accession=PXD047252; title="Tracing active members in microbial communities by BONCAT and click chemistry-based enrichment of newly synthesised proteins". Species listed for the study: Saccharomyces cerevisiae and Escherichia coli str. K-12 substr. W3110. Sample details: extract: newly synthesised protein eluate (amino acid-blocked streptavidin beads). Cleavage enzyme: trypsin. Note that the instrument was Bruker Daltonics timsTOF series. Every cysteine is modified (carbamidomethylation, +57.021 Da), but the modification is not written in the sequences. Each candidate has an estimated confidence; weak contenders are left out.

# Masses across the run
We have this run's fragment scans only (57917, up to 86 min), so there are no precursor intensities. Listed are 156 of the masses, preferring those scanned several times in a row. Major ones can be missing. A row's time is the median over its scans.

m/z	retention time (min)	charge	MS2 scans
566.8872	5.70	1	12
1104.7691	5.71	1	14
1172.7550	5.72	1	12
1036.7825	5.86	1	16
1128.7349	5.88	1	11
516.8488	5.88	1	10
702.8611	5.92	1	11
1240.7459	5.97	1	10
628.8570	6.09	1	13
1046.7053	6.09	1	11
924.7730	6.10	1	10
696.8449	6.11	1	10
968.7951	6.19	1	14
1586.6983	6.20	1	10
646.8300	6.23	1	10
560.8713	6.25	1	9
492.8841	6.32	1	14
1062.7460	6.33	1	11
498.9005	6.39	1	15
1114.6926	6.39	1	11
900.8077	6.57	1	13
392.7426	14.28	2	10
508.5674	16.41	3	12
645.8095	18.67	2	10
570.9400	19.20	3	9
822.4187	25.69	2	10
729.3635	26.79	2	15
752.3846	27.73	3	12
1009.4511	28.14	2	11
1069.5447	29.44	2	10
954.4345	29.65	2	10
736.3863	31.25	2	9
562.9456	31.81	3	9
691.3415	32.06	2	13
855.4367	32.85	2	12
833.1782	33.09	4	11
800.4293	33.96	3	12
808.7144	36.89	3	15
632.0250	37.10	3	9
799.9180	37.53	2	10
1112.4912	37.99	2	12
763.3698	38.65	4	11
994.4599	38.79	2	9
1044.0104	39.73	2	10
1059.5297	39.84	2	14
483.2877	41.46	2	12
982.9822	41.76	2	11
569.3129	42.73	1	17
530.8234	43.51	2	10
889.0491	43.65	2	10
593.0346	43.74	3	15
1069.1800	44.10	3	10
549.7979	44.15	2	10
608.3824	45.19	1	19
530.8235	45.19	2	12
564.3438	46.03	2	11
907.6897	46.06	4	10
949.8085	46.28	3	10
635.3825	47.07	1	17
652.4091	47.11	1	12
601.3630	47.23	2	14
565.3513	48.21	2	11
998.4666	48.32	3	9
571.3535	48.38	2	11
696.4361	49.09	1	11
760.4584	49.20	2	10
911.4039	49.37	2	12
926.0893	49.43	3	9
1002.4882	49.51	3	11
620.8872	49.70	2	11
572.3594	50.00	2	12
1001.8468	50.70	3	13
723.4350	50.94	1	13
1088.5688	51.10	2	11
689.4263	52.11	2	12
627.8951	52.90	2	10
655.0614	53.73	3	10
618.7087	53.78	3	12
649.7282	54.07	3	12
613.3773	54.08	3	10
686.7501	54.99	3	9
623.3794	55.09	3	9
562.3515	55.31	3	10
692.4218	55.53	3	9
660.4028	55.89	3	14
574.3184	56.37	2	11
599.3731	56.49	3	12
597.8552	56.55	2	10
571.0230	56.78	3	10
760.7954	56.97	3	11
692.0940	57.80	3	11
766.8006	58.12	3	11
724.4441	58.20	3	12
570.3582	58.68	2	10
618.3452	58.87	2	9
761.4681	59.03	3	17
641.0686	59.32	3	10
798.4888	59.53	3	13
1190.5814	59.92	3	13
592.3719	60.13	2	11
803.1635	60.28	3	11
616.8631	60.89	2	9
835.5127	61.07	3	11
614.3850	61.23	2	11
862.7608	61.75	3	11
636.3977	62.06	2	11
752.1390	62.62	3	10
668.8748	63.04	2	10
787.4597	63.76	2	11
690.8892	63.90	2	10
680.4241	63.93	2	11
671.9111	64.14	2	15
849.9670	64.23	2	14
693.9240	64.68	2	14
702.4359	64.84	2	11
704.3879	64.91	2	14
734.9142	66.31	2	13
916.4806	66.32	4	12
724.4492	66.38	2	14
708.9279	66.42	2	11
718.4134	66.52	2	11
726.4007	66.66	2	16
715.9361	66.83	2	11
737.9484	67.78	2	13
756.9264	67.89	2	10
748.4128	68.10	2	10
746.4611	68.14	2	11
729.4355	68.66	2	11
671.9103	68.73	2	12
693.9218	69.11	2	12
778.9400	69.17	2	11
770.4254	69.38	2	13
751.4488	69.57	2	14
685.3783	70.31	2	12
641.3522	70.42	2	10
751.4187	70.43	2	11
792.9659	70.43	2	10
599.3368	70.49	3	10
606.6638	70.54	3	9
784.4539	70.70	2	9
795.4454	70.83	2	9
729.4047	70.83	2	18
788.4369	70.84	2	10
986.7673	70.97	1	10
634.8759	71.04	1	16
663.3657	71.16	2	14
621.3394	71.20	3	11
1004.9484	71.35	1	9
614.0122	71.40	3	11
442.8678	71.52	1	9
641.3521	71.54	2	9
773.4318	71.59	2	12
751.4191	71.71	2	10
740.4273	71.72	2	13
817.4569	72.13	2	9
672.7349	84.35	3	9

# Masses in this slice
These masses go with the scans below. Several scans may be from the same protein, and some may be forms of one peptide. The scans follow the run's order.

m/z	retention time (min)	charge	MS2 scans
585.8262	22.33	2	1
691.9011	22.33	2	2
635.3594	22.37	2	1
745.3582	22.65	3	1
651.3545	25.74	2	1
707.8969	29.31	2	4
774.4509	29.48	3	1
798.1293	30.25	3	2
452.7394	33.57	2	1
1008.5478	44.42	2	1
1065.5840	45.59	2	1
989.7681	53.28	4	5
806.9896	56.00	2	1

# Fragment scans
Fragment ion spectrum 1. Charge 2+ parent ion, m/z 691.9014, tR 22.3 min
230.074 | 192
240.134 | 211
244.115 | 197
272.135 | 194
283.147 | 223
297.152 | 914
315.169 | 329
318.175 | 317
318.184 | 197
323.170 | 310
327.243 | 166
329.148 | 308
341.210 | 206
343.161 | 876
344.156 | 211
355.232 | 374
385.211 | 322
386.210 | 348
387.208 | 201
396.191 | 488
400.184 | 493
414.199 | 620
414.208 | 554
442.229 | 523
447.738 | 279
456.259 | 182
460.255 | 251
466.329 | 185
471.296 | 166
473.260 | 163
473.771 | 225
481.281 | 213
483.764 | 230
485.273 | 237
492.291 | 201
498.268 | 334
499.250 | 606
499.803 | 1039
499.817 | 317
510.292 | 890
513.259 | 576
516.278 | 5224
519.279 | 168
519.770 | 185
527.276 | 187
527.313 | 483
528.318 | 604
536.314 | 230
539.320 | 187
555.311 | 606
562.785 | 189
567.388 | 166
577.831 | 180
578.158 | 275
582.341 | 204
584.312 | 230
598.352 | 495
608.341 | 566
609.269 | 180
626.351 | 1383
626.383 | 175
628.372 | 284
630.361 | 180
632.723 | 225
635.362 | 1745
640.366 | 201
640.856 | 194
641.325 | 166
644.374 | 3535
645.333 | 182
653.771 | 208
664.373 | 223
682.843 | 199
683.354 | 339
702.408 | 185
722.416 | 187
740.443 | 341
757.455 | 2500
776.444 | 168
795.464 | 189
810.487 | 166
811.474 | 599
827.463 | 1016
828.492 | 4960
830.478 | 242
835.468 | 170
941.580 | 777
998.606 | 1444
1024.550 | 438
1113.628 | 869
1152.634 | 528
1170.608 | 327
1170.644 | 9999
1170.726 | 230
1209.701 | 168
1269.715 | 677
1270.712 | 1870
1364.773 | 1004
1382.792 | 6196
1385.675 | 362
Annotated peaks: 318.175 = y3, 516.278 = y5, 644.374 = y6, 757.455 = y7, 828.492 = y8, 941.580 = y9, 471.296 = y9++, 998.606 = y10, 499.803 = y10++, 1113.628 = y11, 1170.644 = y12, 1269.715 = y13, 635.362 = y13++, 385.211 = b4, 442.229 = b5, 555.311 = b6, 626.351 = b7, 498.268 = y5-H2O, 499.250 = y5-NH3, 810.487 = y8-H2O, 811.474 = y8-NH3, 1152.634 = y12-H2O, 608.341 = b7-H2O, 598.352 = a7, 1382.792 = p, 329.148 = internal-VGDG, 343.161 = internal-GDGI, 355.232 = internal-GIAI
Match: IVGDGIAIKPTGNK
How sure: near certain

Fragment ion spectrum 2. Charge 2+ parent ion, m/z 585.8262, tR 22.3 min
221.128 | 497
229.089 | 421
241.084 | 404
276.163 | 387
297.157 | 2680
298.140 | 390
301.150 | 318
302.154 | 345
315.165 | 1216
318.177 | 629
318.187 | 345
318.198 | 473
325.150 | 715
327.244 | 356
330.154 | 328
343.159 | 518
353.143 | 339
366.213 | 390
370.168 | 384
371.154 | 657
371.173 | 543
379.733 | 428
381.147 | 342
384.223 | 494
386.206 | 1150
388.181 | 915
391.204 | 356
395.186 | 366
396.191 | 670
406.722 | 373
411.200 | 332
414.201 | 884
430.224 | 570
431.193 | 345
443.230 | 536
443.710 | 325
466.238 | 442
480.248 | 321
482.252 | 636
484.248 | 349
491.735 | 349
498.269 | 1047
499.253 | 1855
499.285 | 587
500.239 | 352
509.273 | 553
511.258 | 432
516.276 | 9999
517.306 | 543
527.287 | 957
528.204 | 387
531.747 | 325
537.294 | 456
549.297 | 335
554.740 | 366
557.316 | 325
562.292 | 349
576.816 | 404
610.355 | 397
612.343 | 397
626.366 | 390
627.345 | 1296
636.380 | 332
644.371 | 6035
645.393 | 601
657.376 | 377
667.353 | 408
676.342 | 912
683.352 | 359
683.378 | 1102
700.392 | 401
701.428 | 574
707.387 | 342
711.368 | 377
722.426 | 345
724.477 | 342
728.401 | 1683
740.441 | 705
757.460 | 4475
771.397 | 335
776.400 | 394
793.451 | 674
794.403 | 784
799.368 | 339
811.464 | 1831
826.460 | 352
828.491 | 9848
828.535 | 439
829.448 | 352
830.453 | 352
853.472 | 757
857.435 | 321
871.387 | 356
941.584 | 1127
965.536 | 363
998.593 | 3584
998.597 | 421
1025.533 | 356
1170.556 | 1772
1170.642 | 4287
Relative to scan 1, the neutral mass is about 212.15 Da lighter. Shared peaks include that scan's y3, y5, y6, y7, y8, y9 and y10. Shifted by that mass: scan 1's b6 to 343.159 (b4 here), b7 to 414.201 (b5 here).
Annotated peaks: 318.177 = y3, 516.276 = y5, 644.371 = y6, 757.460 = y7, 828.491 = y8, 941.584 = y9, 998.597 = y10, 557.316 = y11++, 343.159 = b4, 414.201 = b5, 527.287 = b6, 853.472 = b9, 301.150 = y3-NH3, 498.269 = y5-H2O, 499.253 = y5-NH3, 626.366 = y6-H2O, 627.345 = y6-NH3, 740.441 = y7-NH3, 811.464 = y8-NH3, 325.150 = b4-H2O, 396.191 = b5-H2O, 509.273 = b6-H2O, 315.165 = a4, 386.206 = a5, 499.285 = a6, 576.816 = p-H2O++, 1170.642 = p, 370.168 = internal-PTGN, 384.223 = internal-KPTG
Match: GDGIAIKPTGNK
How sure: near certain

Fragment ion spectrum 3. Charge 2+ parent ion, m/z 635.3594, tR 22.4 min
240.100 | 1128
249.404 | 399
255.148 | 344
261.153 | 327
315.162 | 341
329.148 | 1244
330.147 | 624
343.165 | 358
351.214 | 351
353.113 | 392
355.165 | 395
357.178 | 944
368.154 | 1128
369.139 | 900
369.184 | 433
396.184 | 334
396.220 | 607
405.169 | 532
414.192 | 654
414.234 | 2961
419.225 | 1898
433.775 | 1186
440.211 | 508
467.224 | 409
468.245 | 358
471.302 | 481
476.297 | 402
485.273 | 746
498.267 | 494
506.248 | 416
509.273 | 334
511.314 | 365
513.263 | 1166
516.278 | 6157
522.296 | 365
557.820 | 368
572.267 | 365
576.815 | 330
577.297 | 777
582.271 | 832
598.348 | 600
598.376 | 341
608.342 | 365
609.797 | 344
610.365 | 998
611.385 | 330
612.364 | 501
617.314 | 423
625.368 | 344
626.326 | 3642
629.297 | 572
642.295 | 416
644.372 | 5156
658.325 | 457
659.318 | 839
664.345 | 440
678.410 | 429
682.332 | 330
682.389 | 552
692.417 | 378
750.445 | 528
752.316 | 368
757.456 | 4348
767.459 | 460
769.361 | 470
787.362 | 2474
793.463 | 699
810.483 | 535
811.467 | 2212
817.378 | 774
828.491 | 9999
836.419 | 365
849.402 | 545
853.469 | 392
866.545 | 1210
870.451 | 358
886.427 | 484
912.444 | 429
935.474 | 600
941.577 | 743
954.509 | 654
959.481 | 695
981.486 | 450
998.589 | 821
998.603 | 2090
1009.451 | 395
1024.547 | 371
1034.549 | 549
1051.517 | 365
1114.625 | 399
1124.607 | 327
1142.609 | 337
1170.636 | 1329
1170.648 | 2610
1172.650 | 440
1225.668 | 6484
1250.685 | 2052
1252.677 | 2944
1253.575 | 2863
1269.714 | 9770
Against scan 2, the neutral mass is about 99.07 Da heavier. Recurring here: scan 2's y5, y6, y7, y8, y9 and y10. Shifted by that mass: scan 2's b5 to 513.263 (b6 here).
Annotated peaks: 261.153 = y2, 419.225 = y4, 516.278 = y5, 644.372 = y6, 757.456 = y7, 828.491 = y8, 941.577 = y9, 998.603 = y10, 1170.648 = y12, 329.148 = b4, 513.263 = b6, 498.267 = y5-H2O, 810.483 = y8-H2O, 811.467 = y8-NH3, 576.815 = y12-H2O++, 608.342 = b7-H2O, 485.273 = a6, 1269.714 = p, 357.178 = internal-DGIA
Match: VGDGIAIKPTGNK
How sure: near certain

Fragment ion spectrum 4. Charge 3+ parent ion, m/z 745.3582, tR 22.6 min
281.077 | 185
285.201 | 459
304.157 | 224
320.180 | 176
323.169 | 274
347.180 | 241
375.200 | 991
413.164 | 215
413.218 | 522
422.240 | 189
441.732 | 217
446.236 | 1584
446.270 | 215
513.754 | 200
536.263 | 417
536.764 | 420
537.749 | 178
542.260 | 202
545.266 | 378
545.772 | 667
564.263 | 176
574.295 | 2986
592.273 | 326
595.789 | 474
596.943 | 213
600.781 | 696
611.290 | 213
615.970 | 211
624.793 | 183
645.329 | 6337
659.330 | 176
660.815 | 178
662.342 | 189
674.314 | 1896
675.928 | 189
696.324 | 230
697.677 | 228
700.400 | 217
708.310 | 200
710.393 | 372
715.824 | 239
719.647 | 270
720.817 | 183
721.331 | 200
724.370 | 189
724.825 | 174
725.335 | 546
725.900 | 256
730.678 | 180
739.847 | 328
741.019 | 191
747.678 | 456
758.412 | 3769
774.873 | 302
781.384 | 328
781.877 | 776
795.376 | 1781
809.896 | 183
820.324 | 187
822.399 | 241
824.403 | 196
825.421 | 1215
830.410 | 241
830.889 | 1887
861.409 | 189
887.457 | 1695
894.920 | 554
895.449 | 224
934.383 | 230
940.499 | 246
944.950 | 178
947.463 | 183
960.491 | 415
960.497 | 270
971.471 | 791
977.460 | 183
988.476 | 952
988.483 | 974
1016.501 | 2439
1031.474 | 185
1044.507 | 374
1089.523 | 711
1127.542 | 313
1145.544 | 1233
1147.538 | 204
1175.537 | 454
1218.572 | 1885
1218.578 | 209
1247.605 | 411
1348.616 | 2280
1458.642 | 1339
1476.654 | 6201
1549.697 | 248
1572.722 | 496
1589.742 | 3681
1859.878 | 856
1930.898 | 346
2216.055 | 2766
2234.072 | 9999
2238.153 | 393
Annotated peaks: 304.157 = y2, 1089.523 = y10, 545.266 = y10++, 1218.572 = y11, 674.314 = y12++, 887.457 = b8, 1016.501 = b9, 1145.544 = b10, 1930.898 = b18, 536.263 = y10-H2O++, 600.781 = y11-H2O++, 1476.654 = y13-H2O, 1044.507 = y19-H2O++, 1127.542 = b10-H2O, 2234.072 = p, 536.764 = y10-H2O++ 13C
Match: QNLPSTVFEEANTLNSANER
How sure: toss-up

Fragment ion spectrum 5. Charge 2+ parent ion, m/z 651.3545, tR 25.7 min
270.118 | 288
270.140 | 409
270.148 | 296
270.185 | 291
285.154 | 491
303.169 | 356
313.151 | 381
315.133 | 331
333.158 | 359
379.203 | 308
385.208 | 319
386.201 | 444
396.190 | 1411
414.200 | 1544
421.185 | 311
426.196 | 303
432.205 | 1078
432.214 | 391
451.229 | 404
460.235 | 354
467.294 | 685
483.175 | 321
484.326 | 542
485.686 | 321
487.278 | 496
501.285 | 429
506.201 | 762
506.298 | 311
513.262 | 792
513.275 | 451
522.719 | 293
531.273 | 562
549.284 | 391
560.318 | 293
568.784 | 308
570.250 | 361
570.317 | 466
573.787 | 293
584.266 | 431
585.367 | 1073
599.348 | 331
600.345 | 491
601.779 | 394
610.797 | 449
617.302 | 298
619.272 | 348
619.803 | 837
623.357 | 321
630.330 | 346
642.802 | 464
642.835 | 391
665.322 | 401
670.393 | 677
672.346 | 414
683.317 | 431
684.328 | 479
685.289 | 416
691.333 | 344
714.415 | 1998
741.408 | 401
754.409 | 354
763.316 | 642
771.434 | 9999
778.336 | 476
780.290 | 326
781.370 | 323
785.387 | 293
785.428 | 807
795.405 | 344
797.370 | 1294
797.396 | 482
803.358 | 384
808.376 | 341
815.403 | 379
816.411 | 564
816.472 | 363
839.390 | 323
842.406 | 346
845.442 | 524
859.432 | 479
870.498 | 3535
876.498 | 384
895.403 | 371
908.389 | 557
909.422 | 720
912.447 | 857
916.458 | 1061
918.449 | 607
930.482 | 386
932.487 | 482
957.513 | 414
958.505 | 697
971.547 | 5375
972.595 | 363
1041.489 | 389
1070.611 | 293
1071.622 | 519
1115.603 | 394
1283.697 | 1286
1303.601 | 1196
Annotated peaks: 484.326 = y4, 585.367 = y5, 714.415 = y6, 771.434 = y7, 870.498 = y8, 971.547 = y9, 1070.611 = y10, 432.205 = b5, 531.273 = b6, 467.294 = y4-NH3, 754.409 = y7-NH3, 570.317 = y11-H2O++, 313.151 = b4-H2O, 414.200 = b5-H2O, 513.262 = b6-H2O, 642.835 = p-NH3++
Match: SGSVTVGETPVIR
How sure: near certain

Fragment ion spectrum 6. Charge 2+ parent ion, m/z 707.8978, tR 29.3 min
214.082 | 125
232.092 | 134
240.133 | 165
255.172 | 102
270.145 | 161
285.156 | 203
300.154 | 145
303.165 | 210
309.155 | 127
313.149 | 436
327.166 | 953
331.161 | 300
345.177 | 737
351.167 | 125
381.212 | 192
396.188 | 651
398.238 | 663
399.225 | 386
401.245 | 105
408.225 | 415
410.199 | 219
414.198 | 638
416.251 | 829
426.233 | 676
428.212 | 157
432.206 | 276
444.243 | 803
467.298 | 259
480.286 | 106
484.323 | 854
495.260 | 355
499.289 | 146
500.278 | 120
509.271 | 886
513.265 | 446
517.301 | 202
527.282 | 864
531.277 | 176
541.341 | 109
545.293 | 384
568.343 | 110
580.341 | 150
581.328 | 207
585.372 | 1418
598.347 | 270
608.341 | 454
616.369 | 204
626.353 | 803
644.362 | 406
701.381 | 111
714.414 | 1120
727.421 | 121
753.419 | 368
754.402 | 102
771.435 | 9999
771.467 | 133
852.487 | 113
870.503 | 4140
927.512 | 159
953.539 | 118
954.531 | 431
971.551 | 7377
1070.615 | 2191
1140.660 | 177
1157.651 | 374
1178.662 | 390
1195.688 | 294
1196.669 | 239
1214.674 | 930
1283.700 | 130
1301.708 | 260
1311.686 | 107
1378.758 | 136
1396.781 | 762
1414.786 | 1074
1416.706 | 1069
Against scan 5, the neutral mass is about 113.09 Da heavier. Recurring here: scan 5's y4, y5, y6, y7, y8, y9 and y10. Moved by the same mass: scan 5's b5 to 545.293 (b6 here), b6 to 644.362 (b7 here).
Annotated peaks: 484.323 = y4, 585.372 = y5, 714.414 = y6, 771.435 = y7, 870.503 = y8, 971.551 = y9, 1070.615 = y10, 1157.651 = y11, 1214.674 = y12, 1301.708 = y13, 345.177 = b4, 444.243 = b5, 545.293 = b6, 644.362 = b7, 701.381 = b8, 467.298 = y4-NH3, 568.343 = y5-NH3, 753.419 = y7-H2O, 754.402 = y7-NH3, 852.487 = y8-H2O, 953.539 = y9-H2O, 954.531 = y9-NH3, 1196.669 = y12-H2O, 1283.700 = y13-H2O, 240.133 = b3-H2O, 327.166 = b4-H2O, 426.233 = b5-H2O, 527.282 = b6-H2O, 626.353 = b7-H2O, 416.251 = a5, 517.301 = a6, 616.369 = a7, 1414.786 = p, 214.082 = internal-SGS-H2O, 232.092 = internal-SGS, 331.161 = internal-SGSV
Match: LSGSVTVGETPVIR
How sure: near certain

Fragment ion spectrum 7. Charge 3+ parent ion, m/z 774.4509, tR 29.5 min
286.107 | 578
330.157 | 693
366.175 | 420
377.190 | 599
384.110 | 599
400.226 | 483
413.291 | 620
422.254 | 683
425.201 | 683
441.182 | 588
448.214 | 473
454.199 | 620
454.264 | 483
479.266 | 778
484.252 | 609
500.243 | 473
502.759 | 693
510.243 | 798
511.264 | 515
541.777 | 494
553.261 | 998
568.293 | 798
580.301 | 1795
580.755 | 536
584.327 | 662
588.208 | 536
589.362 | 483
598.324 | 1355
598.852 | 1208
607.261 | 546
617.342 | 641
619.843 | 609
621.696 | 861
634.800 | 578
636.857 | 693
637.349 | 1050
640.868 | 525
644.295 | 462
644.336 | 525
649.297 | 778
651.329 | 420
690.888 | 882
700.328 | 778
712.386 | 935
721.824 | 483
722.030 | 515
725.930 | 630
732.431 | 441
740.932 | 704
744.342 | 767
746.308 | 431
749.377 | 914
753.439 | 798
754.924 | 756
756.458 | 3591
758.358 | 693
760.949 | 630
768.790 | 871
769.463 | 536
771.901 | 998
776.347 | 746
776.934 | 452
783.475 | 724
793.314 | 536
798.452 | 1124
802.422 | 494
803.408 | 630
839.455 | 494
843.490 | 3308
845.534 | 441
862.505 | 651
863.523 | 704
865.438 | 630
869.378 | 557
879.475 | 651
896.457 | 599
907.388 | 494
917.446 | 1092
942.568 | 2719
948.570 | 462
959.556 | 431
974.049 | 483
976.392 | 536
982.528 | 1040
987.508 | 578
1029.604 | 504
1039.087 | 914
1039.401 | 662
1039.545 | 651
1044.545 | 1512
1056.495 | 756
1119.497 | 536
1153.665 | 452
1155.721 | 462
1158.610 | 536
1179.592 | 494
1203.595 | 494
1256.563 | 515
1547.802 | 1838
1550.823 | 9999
Annotated peaks: 756.458 = y8, 843.490 = y9, 422.254 = y9++, 942.568 = y10, 598.324 = b7, 1039.545 = b11, 584.327 = b12++, 640.868 = b13++, 511.264 = b11-H2O++, 1029.604 = b22-H2O++, 768.790 = p-NH3+++
Match: VGDGVAVKPTDKIVVSPAAGTIVK
How sure: very likely

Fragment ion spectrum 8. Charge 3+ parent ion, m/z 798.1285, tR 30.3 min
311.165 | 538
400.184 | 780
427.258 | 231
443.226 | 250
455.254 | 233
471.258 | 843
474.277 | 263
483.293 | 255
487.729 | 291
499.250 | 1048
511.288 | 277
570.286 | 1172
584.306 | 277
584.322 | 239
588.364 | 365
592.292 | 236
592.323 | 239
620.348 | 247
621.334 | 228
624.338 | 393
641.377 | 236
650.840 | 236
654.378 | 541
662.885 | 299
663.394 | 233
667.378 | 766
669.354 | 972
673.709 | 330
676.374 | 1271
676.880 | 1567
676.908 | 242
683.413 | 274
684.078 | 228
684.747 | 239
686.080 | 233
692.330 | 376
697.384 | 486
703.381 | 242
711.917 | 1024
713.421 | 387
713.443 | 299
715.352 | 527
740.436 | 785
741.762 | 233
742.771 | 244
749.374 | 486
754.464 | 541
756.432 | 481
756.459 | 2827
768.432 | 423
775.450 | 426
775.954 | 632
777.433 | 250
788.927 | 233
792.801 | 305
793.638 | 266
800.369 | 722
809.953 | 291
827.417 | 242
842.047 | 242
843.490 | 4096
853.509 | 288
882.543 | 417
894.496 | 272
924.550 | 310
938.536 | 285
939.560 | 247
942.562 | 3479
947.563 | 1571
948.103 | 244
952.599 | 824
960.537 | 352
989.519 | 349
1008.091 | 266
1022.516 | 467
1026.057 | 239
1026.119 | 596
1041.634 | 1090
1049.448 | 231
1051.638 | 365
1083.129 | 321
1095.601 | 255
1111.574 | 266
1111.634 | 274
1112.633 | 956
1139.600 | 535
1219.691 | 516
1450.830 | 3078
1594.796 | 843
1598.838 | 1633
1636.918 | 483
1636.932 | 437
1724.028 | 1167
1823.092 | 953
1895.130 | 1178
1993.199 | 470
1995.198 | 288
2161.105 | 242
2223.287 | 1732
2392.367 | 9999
Compared with scan 7, the neutral mass is about 71.03 Da heavier. Recurring here: that scan's y8, y9 and y10. Moved by the same mass, divided by the ion's charge: scan 7's b7 to 669.354 (b8 here), b13++ to 676.374 (b14++ here).
Annotated peaks: 588.364 = y6, 756.459 = y8, 843.490 = y9, 942.562 = y10, 1041.634 = y11, 1724.028 = y17, 1823.092 = y18, 947.563 = y19++, 1993.199 = y20, 1083.129 = y22++, 1111.634 = y23++, 400.184 = b5, 499.250 = b6, 570.286 = b7, 669.354 = b8, 894.496 = b10, 676.374 = b14++, 1450.830 = b15, 775.450 = b16++, 1636.932 = b17, 938.536 = b20++, 924.550 = y10-H2O, 853.509 = y17-H2O++, 667.378 = b14-H2O++, 809.953 = b17-H2O++, 471.258 = a6, 2392.367 = p, 511.288 = internal-PAAGTI, 654.378 = internal-PTDKIV, 676.880 = b14++ 13C, 775.954 = b16++ 13C
Match: AVGDGVAVKPTDKIVVSPAAGTIVK
How sure: near certain

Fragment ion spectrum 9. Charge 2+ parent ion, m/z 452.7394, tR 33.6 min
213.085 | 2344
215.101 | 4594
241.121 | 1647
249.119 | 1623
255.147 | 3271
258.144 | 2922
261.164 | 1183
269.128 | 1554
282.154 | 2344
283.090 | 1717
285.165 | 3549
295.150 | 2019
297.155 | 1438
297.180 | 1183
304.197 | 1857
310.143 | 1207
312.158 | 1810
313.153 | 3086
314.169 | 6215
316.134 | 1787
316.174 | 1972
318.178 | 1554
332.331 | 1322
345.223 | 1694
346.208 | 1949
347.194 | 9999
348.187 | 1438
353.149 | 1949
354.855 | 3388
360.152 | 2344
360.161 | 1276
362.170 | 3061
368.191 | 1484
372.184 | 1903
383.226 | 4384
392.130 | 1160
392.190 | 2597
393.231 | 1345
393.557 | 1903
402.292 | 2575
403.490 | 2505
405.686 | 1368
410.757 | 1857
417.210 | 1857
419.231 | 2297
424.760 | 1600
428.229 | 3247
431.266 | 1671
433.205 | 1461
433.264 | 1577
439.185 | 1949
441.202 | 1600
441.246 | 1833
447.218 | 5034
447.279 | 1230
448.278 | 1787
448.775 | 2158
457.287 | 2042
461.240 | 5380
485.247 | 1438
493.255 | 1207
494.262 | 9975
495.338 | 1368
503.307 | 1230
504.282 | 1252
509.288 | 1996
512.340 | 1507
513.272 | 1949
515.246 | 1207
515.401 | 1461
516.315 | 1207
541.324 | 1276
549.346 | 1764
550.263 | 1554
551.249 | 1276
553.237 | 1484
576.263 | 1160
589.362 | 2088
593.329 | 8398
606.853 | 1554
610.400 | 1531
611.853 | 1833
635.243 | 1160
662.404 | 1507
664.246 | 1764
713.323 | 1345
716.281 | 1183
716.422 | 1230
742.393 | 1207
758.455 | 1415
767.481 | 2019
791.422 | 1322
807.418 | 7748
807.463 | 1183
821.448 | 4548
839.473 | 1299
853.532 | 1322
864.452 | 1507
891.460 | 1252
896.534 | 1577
Annotated peaks: 347.194 = y3, 494.262 = y4, 593.329 = y5, 807.418 = y7, 213.085 = b2, 312.158 = b3, 258.144 = y2-H2O
Match: PDVVFAEK
How sure: very likely

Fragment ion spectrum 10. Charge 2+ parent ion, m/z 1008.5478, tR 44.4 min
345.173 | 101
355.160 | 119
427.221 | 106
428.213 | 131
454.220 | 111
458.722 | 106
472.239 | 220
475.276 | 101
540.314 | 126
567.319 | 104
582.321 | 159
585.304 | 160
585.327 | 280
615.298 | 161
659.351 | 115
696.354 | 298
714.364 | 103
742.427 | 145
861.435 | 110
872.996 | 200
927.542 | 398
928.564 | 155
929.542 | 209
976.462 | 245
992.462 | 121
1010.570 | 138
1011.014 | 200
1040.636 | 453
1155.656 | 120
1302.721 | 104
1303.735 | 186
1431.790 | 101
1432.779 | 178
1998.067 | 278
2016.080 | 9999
Annotated peaks: 927.542 = y8, 1040.636 = y9, 1155.656 = y10, 1302.721 = y11, 1431.790 = y12, 872.996 = y15++, 472.239 = b5, 585.327 = b6, 714.364 = b7, 861.435 = b8, 976.462 = b9, 355.160 = b4-H2O, 567.319 = b6-H2O, 696.354 = b7-H2O, 2016.080 = p
Match: VGDTVIEFDLPLLEEKAK
How sure: very likely

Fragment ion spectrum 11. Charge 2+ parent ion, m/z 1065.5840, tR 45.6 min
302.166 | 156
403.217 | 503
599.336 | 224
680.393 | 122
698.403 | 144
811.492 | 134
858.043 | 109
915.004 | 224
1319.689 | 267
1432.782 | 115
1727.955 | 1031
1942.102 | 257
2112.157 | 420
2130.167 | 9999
Annotated peaks: 1319.689 = y11, 1432.782 = y12, 1727.955 = y15, 915.004 = y16++, 1942.102 = y17, 302.166 = b3, 403.217 = b4, 599.336 = b6, 698.403 = b7, 811.492 = b8, 680.393 = b7-H2O, 2130.167 = p
Match: STLTPVVISNMDEIKELIK
How sure: very likely

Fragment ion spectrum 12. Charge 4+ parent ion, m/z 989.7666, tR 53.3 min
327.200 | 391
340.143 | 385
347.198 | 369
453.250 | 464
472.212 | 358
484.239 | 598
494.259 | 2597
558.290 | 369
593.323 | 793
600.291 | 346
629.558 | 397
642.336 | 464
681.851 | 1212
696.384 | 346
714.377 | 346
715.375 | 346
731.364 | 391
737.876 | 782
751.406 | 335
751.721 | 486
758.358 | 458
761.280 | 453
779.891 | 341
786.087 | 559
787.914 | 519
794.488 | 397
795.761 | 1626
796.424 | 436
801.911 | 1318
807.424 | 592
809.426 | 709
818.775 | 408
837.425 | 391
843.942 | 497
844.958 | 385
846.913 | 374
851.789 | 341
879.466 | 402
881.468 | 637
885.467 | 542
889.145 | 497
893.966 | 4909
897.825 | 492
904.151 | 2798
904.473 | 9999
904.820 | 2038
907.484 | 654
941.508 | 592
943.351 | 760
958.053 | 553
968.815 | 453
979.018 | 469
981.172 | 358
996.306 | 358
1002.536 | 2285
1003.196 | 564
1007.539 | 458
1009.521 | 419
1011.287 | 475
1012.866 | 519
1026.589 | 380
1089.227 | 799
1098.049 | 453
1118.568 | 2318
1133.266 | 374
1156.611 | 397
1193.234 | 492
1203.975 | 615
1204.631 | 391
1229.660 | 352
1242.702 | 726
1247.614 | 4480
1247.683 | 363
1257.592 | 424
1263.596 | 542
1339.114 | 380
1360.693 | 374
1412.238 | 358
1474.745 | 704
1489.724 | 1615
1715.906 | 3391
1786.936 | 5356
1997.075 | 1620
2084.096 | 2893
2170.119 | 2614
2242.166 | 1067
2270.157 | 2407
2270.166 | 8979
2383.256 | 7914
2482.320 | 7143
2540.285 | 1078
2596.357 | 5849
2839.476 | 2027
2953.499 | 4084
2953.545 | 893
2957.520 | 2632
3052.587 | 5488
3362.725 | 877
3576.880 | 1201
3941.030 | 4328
Relative to scan 9, the neutral mass is about 3051.57 Da heavier. Shared peaks include that scan's y3, y4, y5 and y7.
Annotated peaks: 347.198 = y3, 494.259 = y4, 593.323 = y5, 807.424 = y7, 904.473 = y8, 1118.568 = y10, 1474.745 = y13, 737.876 = y13++, 843.942 = y15++, 2170.119 = y20, 1247.614 = b12, 1360.693 = b13, 1489.724 = b14, 801.911 = b15++, 1715.906 = b16, 1786.936 = b17, 893.966 = b17++, 1997.075 = b19, 2084.096 = b20, 714.377 = b21+++, 2270.166 = b22, 2383.256 = b23, 2482.320 = b24, 2596.357 = b25, 2953.545 = b28, 3052.587 = b29, 1203.975 = b34+++, 484.239 = b5-H2O, 885.467 = b17-NH3++, 2242.166 = a22, 327.200 = internal-IVN, 558.290 = internal-PDVVF
Match: SLVSDDKKDTGTIEIIAPLSGEIVNIEDVPDVVFAEK
How sure: near certain

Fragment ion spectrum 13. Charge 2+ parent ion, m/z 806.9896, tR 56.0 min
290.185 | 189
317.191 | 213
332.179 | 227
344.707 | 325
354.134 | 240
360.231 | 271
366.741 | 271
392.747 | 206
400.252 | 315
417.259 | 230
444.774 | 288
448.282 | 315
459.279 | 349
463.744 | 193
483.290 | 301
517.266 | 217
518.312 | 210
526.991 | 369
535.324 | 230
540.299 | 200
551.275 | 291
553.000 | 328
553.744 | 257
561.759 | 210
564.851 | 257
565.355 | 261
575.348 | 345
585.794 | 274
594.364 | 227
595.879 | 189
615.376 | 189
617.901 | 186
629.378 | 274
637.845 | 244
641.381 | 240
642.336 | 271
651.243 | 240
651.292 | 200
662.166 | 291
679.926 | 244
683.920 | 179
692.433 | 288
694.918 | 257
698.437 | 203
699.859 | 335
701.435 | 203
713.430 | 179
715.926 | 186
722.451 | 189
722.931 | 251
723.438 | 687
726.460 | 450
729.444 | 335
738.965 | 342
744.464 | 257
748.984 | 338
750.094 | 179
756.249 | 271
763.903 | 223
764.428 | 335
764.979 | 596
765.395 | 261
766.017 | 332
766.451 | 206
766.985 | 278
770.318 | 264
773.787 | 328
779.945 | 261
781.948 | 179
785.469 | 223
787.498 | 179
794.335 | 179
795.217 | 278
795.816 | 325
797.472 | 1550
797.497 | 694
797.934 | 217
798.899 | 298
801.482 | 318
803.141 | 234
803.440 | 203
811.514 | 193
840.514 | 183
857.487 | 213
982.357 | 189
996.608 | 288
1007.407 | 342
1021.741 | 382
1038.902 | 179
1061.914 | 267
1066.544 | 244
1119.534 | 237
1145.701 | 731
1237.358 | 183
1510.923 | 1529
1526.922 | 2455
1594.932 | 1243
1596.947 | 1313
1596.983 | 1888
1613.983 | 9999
Annotated peaks: no assignments
Match: no confident match

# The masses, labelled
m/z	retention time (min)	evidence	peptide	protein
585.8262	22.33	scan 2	GDGIAIKPTGNK	crr
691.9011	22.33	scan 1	IVGDGIAIKPTGNK	crr
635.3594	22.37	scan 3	VGDGIAIKPTGNK	crr
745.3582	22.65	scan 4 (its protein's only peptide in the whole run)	QNLPSTVFEEANTLNSANER (uncertain)	WSC3, if the peptide is right (rests on one peptide)
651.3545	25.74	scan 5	SGSVTVGETPVIR	crr
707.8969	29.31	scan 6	LSGSVTVGETPVIR	crr
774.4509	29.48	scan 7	VGDGVAVKPTDKIVVSPAAGTIVK	nagE
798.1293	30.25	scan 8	AVGDGVAVKPTDKIVVSPAAGTIVK	nagE
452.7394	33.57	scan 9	PDVVFAEK	crr
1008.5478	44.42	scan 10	VGDTVIEFDLPLLEEKAK	crr
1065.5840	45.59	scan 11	STLTPVVISNMDEIKELIK	crr
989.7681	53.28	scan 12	SLVSDDKKDTGTIEIIAPLSGEIVNIEDVPDVVFAEK	crr
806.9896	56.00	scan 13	unlabelled	-

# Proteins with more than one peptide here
- Scans 1, 2, 3, 5, 6, 9, 10, 11 and 12: 9 peptides of PTS system glucose-specific EIIA component (crr, P69783). These scans cover residues 9-59 and 116-166 of its 169 residues.
- Scans 7 and 8: 2 peptides of PTS system N-acetylglucosamine-specific EIICBA component (nagE, P09323). These scans cover residues 524-548 of its 648 residues.